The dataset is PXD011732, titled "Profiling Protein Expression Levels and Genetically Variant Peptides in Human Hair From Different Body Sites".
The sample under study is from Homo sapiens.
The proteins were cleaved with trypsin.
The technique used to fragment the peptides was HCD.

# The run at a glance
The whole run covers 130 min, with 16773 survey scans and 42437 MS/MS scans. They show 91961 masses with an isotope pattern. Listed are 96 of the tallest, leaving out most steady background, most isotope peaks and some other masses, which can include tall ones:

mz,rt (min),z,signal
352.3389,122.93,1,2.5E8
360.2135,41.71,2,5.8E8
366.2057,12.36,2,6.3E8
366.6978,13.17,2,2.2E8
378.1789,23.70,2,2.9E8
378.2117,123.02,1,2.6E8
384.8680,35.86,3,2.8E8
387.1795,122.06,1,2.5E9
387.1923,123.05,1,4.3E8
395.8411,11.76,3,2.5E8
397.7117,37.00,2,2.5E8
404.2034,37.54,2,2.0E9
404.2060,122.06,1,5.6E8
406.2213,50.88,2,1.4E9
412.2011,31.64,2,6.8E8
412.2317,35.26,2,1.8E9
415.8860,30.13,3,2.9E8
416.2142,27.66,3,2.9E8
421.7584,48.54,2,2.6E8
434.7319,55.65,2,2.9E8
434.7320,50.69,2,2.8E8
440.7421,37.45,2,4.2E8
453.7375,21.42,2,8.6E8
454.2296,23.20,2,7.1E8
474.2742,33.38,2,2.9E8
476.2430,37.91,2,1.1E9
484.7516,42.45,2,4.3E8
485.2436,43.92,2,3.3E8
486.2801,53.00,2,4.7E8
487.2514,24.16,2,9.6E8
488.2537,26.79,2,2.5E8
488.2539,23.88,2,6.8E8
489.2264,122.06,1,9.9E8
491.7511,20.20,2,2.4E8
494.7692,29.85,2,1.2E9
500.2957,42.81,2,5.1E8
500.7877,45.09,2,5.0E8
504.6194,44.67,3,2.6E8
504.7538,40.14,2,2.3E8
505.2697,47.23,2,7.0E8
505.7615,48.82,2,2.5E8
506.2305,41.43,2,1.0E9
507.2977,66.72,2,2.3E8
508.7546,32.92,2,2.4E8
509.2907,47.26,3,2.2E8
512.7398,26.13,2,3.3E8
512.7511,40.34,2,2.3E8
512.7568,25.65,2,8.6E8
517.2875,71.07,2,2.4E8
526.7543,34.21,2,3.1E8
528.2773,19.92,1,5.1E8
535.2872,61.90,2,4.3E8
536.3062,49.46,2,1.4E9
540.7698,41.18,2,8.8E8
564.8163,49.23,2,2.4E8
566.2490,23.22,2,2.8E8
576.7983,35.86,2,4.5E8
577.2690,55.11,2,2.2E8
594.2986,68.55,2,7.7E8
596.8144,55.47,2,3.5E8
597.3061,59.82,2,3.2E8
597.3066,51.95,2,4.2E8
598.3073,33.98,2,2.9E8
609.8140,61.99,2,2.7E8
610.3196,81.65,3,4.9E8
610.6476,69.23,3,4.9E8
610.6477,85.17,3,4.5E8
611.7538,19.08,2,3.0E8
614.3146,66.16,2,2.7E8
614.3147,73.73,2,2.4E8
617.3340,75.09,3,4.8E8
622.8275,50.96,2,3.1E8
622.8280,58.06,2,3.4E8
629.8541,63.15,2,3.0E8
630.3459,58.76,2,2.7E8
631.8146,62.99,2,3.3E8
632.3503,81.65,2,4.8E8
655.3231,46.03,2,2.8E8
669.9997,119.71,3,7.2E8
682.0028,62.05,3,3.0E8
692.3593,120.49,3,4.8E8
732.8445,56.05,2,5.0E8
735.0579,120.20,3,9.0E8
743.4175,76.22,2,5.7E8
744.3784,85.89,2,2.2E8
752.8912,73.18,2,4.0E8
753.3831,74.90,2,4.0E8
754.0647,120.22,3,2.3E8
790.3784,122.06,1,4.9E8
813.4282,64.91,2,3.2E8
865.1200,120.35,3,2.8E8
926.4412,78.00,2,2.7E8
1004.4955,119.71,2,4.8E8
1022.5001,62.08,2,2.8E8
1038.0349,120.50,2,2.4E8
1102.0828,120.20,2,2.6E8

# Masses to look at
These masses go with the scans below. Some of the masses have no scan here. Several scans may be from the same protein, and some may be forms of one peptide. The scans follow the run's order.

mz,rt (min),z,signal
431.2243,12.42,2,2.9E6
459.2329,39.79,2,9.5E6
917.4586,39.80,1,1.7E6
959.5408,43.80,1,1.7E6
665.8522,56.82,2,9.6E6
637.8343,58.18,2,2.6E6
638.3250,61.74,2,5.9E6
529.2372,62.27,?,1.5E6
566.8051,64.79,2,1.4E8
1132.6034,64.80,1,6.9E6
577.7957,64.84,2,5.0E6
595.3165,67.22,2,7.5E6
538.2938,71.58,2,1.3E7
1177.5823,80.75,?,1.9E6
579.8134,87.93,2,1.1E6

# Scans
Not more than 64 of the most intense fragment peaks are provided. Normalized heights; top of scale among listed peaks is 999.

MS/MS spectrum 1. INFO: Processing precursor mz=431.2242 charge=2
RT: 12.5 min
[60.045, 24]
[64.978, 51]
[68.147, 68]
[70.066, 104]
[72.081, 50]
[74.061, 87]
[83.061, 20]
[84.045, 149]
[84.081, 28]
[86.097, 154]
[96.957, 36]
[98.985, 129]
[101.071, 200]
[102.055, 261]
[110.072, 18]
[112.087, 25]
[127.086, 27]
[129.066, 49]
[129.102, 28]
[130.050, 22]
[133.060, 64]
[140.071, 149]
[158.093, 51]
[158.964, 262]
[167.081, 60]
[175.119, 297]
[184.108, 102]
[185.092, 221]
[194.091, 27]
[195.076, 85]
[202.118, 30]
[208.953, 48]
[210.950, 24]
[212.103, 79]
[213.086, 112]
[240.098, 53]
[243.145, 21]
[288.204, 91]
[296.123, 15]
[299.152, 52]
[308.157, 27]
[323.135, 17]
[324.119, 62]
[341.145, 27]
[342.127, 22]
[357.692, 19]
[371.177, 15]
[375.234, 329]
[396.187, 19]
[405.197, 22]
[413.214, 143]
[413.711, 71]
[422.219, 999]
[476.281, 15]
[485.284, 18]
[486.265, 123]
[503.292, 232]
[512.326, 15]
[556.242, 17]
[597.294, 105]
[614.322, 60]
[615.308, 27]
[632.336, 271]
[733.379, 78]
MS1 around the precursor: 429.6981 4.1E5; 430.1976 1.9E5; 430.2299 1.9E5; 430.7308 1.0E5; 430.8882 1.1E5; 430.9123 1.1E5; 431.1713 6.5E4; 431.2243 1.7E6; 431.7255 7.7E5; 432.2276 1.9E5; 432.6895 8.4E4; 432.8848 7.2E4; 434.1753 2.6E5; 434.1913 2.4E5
Labelled peaks:
  175.12 y1+
  288.20 y2+
  375.23 y3+
  503.29 y4+
  632.34 y5+
  733.38 y6+
  158.09 y1-NH3+
  485.28 y4-H2O+
  486.27 y4-NH3+
  243.15 y4-H2O++
  614.32 y5-H2O+
  615.31 y5-NH3+
  308.16 y5-NH3++
  212.10 b2-H2O+
  213.09 b2-NH3+
  341.15 b3-H2O+
  342.13 b3-NH3+
  101.07 a1+
  202.12 a2+
  422.22 precursor-H2O++
  60.05 immonium S
  74.06 immonium T
  84.05 immonium E-H2O
  86.10 immonium L/I
  102.06 immonium E
  112.09 immonium R-NH3
Proposed sequence: QTEQSLR (0.99)

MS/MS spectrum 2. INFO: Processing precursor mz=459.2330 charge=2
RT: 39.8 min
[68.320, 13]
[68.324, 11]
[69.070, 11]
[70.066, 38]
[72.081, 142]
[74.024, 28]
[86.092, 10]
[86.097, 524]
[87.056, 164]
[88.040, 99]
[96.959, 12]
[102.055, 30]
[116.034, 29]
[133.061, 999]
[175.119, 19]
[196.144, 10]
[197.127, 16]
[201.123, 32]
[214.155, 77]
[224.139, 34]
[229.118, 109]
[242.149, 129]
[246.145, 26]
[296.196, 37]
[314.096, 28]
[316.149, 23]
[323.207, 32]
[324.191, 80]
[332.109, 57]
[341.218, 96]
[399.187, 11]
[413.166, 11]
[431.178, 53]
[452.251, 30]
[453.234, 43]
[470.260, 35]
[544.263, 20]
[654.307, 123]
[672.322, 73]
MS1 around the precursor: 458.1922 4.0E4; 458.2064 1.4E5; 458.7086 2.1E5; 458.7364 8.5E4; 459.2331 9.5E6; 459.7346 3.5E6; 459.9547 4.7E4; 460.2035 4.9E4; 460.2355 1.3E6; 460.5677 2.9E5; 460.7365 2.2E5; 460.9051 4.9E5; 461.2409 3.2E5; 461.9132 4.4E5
Labelled peaks:
  133.06 y1+
  246.15 y2+
  242.15 b2+
  341.22 b3+
  470.26 b4+
  672.32 b6+
  116.03 y1-NH3+
  229.12 y2-NH3+
  431.18 y4-NH3+
  224.14 b2-H2O+
  323.21 b3-H2O+
  324.19 b3-NH3+
  452.25 b4-H2O+
  453.23 b4-NH3+
  654.31 b6-H2O+
  214.16 a2+
  314.10 internal-ESD-H2O
  316.15 internal-VES
  332.11 internal-ESD
  72.08 immonium V
  86.10 immonium L/I
  87.06 immonium N
  88.04 immonium D
  102.06 immonium E
Proposed sequence: QLVESDIN (0.99)

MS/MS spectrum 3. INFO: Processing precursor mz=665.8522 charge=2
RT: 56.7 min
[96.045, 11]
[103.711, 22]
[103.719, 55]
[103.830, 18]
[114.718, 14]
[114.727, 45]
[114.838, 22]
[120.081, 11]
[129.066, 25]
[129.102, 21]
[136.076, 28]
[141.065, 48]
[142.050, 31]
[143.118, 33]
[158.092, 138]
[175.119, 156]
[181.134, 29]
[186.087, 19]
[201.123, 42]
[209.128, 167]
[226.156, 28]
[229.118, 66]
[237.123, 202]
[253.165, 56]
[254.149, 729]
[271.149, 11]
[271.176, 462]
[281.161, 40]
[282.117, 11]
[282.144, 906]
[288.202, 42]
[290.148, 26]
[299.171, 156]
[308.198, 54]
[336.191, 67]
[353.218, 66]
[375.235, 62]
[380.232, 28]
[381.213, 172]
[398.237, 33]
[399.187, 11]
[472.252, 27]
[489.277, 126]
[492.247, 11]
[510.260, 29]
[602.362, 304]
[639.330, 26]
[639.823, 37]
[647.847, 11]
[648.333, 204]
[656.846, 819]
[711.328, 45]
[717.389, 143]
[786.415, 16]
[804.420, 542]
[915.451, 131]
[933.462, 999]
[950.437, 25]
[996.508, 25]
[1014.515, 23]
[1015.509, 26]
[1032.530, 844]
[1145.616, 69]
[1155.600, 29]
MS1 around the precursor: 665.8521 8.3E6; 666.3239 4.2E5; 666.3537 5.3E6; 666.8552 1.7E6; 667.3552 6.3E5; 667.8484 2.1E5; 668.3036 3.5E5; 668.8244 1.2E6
Labelled peaks:
  175.12 y1+
  288.20 y2+
  375.24 y3+
  489.28 y4+
  602.36 y5+
  717.39 y6+
  804.42 y7+
  933.46 y8+
  1032.53 y9+
  1145.62 y10+
  186.09 b1+
  299.17 b2+
  398.24 b3+
  472.25 y4-NH3+
  786.42 y7-H2O+
  915.45 y8-H2O+
  1014.52 y9-H2O+
  1015.51 y9-NH3+
  281.16 b2-H2O+
  282.14 b2-NH3+
  380.23 b3-H2O+
  381.21 b3-NH3+
  510.26 b4-NH3+
  711.33 b6-H2O+
  158.09 a1+
  271.18 a2+
  656.85 precursor-H2O++
  201.12 internal-SL
  229.12 internal-VE
Proposed sequence: (cam)-QLVESDINSLR (0.65)

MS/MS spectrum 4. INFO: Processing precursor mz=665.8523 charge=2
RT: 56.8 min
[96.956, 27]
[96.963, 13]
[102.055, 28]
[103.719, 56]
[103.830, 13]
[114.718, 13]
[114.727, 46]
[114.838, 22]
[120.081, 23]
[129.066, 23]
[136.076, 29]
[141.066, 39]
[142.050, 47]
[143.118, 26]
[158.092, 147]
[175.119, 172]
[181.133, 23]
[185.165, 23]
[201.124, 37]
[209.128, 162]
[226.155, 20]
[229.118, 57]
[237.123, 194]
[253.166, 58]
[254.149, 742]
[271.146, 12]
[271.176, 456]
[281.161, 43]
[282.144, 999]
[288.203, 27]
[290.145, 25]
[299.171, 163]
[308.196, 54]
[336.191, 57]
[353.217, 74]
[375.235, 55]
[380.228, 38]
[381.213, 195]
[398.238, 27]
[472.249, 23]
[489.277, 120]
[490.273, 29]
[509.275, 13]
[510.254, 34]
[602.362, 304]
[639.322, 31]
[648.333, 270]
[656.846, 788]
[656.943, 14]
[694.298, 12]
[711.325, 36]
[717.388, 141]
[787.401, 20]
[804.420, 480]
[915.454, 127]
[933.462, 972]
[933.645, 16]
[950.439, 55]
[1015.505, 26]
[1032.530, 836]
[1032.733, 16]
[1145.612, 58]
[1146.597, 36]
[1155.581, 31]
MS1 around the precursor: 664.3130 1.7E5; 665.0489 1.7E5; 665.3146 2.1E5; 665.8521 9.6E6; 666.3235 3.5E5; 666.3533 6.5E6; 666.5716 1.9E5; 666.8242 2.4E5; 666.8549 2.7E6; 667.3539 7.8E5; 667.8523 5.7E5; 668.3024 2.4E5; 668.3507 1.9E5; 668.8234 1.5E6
Labelled peaks:
  175.12 y1+
  288.20 y2+
  375.24 y3+
  489.28 y4+
  602.36 y5+
  717.39 y6+
  804.42 y7+
  933.46 y8+
  1032.53 y9+
  1145.61 y10+
  299.17 b2+
  398.24 b3+
  472.25 y4-NH3+
  787.40 y7-NH3+
  915.45 y8-H2O+
  1015.51 y9-NH3+
  281.16 b2-H2O+
  282.14 b2-NH3+
  380.23 b3-H2O+
  381.21 b3-NH3+
  509.28 b4-H2O+
  510.25 b4-NH3+
  711.33 b6-H2O+
  158.09 a1+
  271.18 a2+
  656.85 precursor-H2O++
  201.12 internal-SL
  229.12 internal-VE
  102.06 immonium E
Proposed sequence: (cam)-QLVESDINSLR (0.30)

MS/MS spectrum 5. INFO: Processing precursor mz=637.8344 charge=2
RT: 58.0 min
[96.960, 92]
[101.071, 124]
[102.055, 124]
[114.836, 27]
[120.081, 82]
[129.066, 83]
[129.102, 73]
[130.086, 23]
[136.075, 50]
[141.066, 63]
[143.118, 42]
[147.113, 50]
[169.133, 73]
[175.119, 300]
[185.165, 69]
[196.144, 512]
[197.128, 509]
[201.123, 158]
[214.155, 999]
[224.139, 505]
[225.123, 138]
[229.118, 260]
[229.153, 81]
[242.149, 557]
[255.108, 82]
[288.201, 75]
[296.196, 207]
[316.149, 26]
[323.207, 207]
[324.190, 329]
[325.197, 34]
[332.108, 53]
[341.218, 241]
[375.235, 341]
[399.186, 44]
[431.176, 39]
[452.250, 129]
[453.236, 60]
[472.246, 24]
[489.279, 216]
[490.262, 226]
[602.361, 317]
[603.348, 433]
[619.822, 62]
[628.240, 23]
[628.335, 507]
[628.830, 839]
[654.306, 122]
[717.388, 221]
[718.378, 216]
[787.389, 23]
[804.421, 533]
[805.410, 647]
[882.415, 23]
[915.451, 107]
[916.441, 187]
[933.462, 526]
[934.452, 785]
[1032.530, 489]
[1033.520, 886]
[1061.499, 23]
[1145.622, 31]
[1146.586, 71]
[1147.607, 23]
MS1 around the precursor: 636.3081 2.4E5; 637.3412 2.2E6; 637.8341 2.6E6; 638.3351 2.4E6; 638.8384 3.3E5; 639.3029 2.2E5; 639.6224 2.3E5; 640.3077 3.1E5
Compared with scan 2, this peptide measures about 357.20 Da heavier. The peaks in common include that scan's b2+ and b3+. Shifted by that mass: that scan's y1+ to 490.26 (y4+ here), y2+ to 603.35 (y5+ here).
Labelled peaks:
  175.12 y1+
  288.20 y2+
  375.24 y3+
  490.26 y4+
  603.35 y5+
  718.38 y6+
  805.41 y7+
  934.45 y8+
  1033.52 y9+
  1146.59 y10+
  242.15 b2+
  341.22 b3+
  472.25 y4-H2O+
  787.39 y7-H2O+
  916.44 y8-H2O+
  224.14 b2-H2O+
  225.12 b2-NH3+
  323.21 b3-H2O+
  324.19 b3-NH3+
  452.25 b4-H2O+
  453.24 b4-NH3+
  654.31 b6-H2O+
  882.42 b8-H2O+
  101.07 a1+
  214.16 a2+
  628.83 precursor-H2O++
  201.12 internal-SL
  229.12 internal-VE
  316.15 internal-VES
  332.11 internal-ESD
  431.18 internal-VESD
  102.06 immonium E
Proposed sequence: QLVESDIN(deam)SLR (0.70); alternatively QLVESDINSLR selected as M+1 (0.25)

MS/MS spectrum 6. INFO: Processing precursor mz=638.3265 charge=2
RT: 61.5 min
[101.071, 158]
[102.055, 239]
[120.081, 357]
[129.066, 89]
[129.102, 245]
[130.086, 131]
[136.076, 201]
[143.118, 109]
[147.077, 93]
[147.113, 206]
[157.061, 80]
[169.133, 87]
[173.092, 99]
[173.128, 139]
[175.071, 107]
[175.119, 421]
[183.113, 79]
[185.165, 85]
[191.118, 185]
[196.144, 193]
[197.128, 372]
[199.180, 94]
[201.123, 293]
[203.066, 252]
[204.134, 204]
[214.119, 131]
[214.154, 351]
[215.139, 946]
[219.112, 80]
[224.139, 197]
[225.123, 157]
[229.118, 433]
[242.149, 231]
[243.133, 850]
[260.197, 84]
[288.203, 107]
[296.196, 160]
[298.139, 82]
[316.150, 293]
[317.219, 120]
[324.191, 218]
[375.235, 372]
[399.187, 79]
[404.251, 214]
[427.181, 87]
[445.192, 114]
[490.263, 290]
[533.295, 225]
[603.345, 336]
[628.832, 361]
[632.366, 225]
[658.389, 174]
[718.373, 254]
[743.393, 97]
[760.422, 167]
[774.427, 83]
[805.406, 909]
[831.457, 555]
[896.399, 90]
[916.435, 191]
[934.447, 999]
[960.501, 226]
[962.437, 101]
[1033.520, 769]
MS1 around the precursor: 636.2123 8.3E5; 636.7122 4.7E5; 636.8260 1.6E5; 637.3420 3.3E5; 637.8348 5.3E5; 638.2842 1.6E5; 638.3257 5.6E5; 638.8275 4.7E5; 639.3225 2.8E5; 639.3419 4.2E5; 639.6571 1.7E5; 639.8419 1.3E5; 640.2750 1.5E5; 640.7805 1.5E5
Labelled peaks:
  175.12 y1+
  288.20 y2+
  375.24 y3+
  490.26 y4+
  603.35 y5+
  718.37 y6+
  805.41 y7+
  934.45 y8+
  1033.52 y9+
  243.13 b2+
  916.44 y8-H2O+
  225.12 b2-H2O+
  324.19 b3-H2O+
  102.06 a1+
  215.14 a2+
  173.13 internal-SL-CO
  175.07 internal-SD-CO
  183.11 internal-SL-H2O
  201.12 internal-SL
  203.07 internal-SD
  229.12 internal-VE
  298.14 internal-VES-H2O
  316.15 internal-VES
  445.19 internal-ESDI
Proposed sequence: Q(deam)LVESDIN(deam)SLR (0.90); alternatively QLVESDIN(deam)SLR selected as M+1 (0.10)

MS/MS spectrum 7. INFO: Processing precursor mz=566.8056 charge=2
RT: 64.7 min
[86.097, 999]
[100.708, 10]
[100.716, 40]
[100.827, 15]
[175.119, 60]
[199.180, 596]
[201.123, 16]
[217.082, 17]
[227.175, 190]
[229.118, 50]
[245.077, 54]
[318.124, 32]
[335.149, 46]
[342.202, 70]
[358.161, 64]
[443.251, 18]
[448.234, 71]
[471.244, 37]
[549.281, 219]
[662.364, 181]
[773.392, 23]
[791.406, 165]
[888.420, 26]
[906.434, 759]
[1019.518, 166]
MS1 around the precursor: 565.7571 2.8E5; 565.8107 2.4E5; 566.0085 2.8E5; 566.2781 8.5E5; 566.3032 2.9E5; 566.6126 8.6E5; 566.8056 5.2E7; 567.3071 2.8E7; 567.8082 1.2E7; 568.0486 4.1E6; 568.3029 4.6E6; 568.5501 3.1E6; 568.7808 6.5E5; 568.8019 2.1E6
Labelled peaks:
  175.12 y1+
  335.15 y2+
  448.23 y3+
  549.28 y4+
  662.36 y5+
  791.41 y6+
  906.43 y7+
  1019.52 y8+
  227.18 b2+
  342.20 b3+
  471.24 b4+
  318.12 y2-NH3+
  773.39 y6-H2O+
  888.42 y7-H2O+
  199.18 a2+
  443.25 a4+
  201.12 internal-LD-CO
  217.08 internal-DE-CO
  229.12 internal-LD
  245.08 internal-DE
  358.16 internal-LDE
  86.10 immonium L/I
Proposed sequence: ILDELTLC(cam)R (0.99)

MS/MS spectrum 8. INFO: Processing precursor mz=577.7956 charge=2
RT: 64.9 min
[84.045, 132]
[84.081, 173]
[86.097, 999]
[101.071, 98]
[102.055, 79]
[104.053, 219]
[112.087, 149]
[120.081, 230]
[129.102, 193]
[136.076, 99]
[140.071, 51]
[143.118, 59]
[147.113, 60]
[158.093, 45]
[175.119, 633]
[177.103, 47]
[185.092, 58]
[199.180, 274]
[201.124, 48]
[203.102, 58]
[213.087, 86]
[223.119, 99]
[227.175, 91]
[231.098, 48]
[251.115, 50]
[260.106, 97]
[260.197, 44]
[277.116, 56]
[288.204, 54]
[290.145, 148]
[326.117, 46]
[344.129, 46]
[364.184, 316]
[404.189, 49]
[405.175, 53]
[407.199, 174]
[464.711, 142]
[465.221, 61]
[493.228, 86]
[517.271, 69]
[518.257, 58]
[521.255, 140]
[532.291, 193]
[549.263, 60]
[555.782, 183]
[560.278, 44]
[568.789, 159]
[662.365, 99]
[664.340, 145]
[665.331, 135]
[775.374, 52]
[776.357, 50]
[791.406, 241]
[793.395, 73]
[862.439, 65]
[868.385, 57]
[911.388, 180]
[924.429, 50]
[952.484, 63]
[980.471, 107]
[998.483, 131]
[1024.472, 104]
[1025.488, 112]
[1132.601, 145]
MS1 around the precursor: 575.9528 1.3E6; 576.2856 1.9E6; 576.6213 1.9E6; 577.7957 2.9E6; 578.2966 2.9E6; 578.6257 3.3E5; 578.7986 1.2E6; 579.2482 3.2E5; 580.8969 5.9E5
Relative to scan 7, the neutral mass is about 21.98 Da heavier. Recurring here: scan 7's b2+, y1+, y5+ and y6+. Moved by the same mass: scan 7's b3+ to 364.18, b4+ to 493.23.
Labelled peaks:
  175.12 y1+
  662.37 y5+
  791.41 y6+
  464.71 y7++
  521.26 y8++
  227.18 b2+
  364.18 b3+
  493.23 b4+
  980.47 b8+
  158.09 y1-NH3+
  911.39 y7-NH3+
  1024.47 y8-NH3+
  199.18 a2+
  568.79 precursor-H2O++
  84.05 immonium E-H2O
  86.10 immonium L/I
  102.06 immonium E
  112.09 immonium R-NH3
Proposed sequence: ILDELTLC(cam)R with a sodium ion in place of a proton (+21.982 Da); the site is not settled (0.90)

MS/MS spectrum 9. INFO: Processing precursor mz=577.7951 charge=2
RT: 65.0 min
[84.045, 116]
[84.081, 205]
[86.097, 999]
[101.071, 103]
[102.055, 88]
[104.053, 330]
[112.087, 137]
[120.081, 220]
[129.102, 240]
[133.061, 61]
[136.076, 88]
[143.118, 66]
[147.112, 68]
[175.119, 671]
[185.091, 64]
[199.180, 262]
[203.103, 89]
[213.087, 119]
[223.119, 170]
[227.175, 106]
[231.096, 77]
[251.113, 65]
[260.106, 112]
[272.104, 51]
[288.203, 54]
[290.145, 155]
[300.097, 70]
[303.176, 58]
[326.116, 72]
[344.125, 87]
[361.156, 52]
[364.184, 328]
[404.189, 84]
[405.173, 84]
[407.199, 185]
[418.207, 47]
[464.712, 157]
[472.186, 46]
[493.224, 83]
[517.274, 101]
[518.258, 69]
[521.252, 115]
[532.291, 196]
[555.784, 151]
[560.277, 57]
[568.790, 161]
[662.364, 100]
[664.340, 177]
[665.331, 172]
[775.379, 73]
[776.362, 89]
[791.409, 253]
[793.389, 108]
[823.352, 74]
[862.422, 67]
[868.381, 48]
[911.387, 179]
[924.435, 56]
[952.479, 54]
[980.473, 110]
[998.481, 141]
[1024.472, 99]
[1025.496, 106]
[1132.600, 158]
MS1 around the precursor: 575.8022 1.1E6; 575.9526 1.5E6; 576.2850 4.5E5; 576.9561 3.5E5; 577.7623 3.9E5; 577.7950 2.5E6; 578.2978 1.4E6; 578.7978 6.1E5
The same precursor as scan 8 and at about the same time. Recurring here: scan 8's b3+, b4+, b8+, y1+, y5+, y6+, y7++ and y8++.
Labelled peaks:
  175.12 y1+
  662.36 y5+
  791.41 y6+
  464.71 y7++
  521.25 y8++
  227.18 b2+
  364.18 b3+
  493.22 b4+
  980.47 b8+
  911.39 y7-NH3+
  1024.47 y8-NH3+
  199.18 a2+
  952.48 a8+
  568.79 precursor-H2O++
  84.05 immonium E-H2O
  86.10 immonium L/I
  102.06 immonium E
  112.09 immonium R-NH3
Proposed sequence: ILDELTLC(cam)R with a sodium ion in place of a proton (+21.982 Da) (unlocalised) (0.90)

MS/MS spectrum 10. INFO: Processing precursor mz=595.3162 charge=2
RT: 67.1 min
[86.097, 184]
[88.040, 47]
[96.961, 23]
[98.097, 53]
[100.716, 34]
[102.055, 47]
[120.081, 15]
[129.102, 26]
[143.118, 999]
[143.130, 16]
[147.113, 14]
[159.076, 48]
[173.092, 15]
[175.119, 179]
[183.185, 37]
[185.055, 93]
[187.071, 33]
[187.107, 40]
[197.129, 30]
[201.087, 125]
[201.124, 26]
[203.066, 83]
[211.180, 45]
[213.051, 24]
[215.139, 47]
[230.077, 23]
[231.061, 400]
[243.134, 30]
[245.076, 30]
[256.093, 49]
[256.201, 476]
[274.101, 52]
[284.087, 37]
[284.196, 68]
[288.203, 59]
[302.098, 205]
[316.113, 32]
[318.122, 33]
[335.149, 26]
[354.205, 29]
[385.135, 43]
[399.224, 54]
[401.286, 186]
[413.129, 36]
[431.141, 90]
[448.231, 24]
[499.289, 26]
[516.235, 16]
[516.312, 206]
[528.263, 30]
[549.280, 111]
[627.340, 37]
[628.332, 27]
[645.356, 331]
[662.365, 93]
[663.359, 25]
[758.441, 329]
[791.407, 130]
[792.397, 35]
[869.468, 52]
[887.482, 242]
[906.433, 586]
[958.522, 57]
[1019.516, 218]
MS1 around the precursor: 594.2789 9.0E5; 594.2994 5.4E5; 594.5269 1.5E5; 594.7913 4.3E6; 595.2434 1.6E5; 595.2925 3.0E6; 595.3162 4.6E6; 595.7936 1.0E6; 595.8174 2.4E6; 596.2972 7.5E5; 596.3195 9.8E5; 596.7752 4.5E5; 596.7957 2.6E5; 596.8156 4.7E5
Against scan 7, the neutral mass is about 57.02 Da heavier. Shared peaks include scan 7's y1+, y2+, y3+, y4+, y5+, y6+, y7+ and y8+. Moved by the same mass: that scan's b2+ to 284.20, b3+ to 399.22, b4+ to 528.26.
Labelled peaks:
  175.12 y1+
  335.15 y2+
  448.23 y3+
  549.28 y4+
  662.37 y5+
  791.41 y6+
  906.43 y7+
  1019.52 y8+
  284.20 b2+
  399.22 b3+
  528.26 b4+
  318.12 y2-NH3+
  143.12 a1+
  256.20 a2+
  197.13 internal-LT-H2O
  215.14 internal-LT
  243.13 internal-EL
  245.08 internal-DE
  86.10 immonium L/I
  88.04 immonium D
  102.06 immonium E
Proposed sequence: (cam)-ILDELTLC(cam)R (0.85)

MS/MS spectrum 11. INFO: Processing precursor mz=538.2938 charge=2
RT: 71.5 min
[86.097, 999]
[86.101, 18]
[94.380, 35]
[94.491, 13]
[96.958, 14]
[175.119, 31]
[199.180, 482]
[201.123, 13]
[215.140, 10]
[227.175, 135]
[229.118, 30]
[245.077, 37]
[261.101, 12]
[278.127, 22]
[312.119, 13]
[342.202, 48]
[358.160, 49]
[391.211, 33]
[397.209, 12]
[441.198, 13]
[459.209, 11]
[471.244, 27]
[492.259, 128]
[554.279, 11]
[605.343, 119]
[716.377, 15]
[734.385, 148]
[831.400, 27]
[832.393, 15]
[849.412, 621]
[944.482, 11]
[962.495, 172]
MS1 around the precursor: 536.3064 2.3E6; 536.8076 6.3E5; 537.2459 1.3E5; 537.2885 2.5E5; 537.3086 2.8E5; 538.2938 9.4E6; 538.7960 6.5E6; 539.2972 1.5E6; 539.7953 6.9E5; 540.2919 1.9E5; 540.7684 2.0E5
Relative to scan 7, the neutral mass is about 57.02 Da lighter. The peaks in common include scan 7's b2+, b3+, b4+ and y1+. Moved by the same mass: scan 7's y2+ to 278.13, y3+ to 391.21, y4+ to 492.26, y5+ to 605.34, y6+ to 734.39.
Labelled peaks:
  175.12 y1+
  278.13 y2+
  391.21 y3+
  492.26 y4+
  605.34 y5+
  734.39 y6+
  849.41 y7+
  962.50 y8+
  227.18 b2+
  342.20 b3+
  471.24 b4+
  261.10 y2-NH3+
  716.38 y6-H2O+
  831.40 y7-H2O+
  832.39 y7-NH3+
  944.48 y8-H2O+
  199.18 a2+
  201.12 internal-LD-CO
  215.14 internal-LT
  229.12 internal-LD
  245.08 internal-DE
  358.16 internal-LDE
  459.21 internal-DELT
  86.10 immonium L/I
Proposed sequence: ILDELTLCR (0.99)

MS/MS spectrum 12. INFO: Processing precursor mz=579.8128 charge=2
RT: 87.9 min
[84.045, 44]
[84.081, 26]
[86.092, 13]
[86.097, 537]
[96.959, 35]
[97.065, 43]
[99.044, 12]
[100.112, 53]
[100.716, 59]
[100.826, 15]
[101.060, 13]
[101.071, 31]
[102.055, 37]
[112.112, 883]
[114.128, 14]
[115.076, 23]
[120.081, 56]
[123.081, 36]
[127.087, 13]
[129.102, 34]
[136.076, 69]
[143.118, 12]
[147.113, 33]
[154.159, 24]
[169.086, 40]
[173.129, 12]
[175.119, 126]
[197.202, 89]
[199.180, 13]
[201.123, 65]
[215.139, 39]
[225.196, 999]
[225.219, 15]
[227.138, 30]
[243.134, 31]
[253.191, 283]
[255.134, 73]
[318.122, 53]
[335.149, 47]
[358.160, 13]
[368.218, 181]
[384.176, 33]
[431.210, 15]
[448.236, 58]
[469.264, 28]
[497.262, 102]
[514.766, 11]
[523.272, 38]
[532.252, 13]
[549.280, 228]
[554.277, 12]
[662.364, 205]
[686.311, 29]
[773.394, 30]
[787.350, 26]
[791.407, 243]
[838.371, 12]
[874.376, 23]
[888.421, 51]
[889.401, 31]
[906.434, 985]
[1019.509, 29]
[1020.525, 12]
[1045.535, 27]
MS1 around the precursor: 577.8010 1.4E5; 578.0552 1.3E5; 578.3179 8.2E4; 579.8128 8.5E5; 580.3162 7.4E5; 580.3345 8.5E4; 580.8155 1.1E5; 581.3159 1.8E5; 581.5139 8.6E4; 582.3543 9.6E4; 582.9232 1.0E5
Compared with scan 7, the neutral mass is about 26.01 Da heavier. Recurring here: that scan's y1+, y2+, y3+, y4+, y5+, y6+, y7+ and y8+. Shifted by that mass: scan 7's b2+ to 253.19, b3+ to 368.22, b4+ to 497.26.
Labelled peaks:
  175.12 y1+
  335.15 y2+
  448.24 y3+
  549.28 y4+
  662.36 y5+
  791.41 y6+
  906.43 y7+
  1019.51 y8+
  253.19 b2+
  368.22 b3+
  497.26 b4+
  318.12 y2-NH3+
  431.21 y3-NH3+
  532.25 y4-NH3+
  773.39 y6-H2O+
  888.42 y7-H2O+
  889.40 y7-NH3+
  112.11 a1+
  225.20 a2+
  469.26 a4+
  215.14 internal-LT
  243.13 internal-EL
  358.16 internal-LDE
  84.05 immonium E-H2O
  86.10 immonium L/I
  102.06 immonium E
Proposed sequence: (+26)-ILDELTLC(cam)R (0.65)

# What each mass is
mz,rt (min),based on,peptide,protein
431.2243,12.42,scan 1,QTEQSLR,KRT33B (or a close relative)
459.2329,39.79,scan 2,QLVESDIN,KRT33B (or a close relative)
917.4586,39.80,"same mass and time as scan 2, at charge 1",QLVESDIN,KRT33B (or a close relative)
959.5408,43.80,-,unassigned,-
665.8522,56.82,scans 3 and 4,(cam)-QLVESDINSLR (uncertain),"KRT33B (or a close relative), if the peptide is right"
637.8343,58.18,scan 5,QLVESDIN(deam)SLR (uncertain),KRT33B (or a close relative)
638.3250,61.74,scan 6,Q(deam)LVESDIN(deam)SLR,KRT33B (or a close relative)
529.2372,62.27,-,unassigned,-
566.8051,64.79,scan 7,ILDELTLC(cam)R,KRT33B (or a close relative)
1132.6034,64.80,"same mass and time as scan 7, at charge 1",ILDELTLC(cam)R,KRT33B (or a close relative)
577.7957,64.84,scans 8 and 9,ILDELTLC(cam)R with a sodium ion in place of a proton (+21.982 Da); the site is not settled,KRT33B (or a close relative)
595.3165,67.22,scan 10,(cam)-ILDELTLC(cam)R,KRT33B (or a close relative)
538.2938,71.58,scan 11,ILDELTLCR,KRT33B (or a close relative)
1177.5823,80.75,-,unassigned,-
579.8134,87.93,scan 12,(+26)-ILDELTLC(cam)R (uncertain),"KRT33B (or a close relative), if the peptide is right"

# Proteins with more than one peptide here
- Scans 1, 2, 5, 6, 7, 8, 9, 10 and 11: 4 peptides of Keratin, type I cuticular Ha3-II (KRT33B, Q14525). These scans cover residues 146-163 and 165-173 of its 404 residues. 3 of the peptides could also come from a close relative. Scans 3, 4 and 12 may belong here too.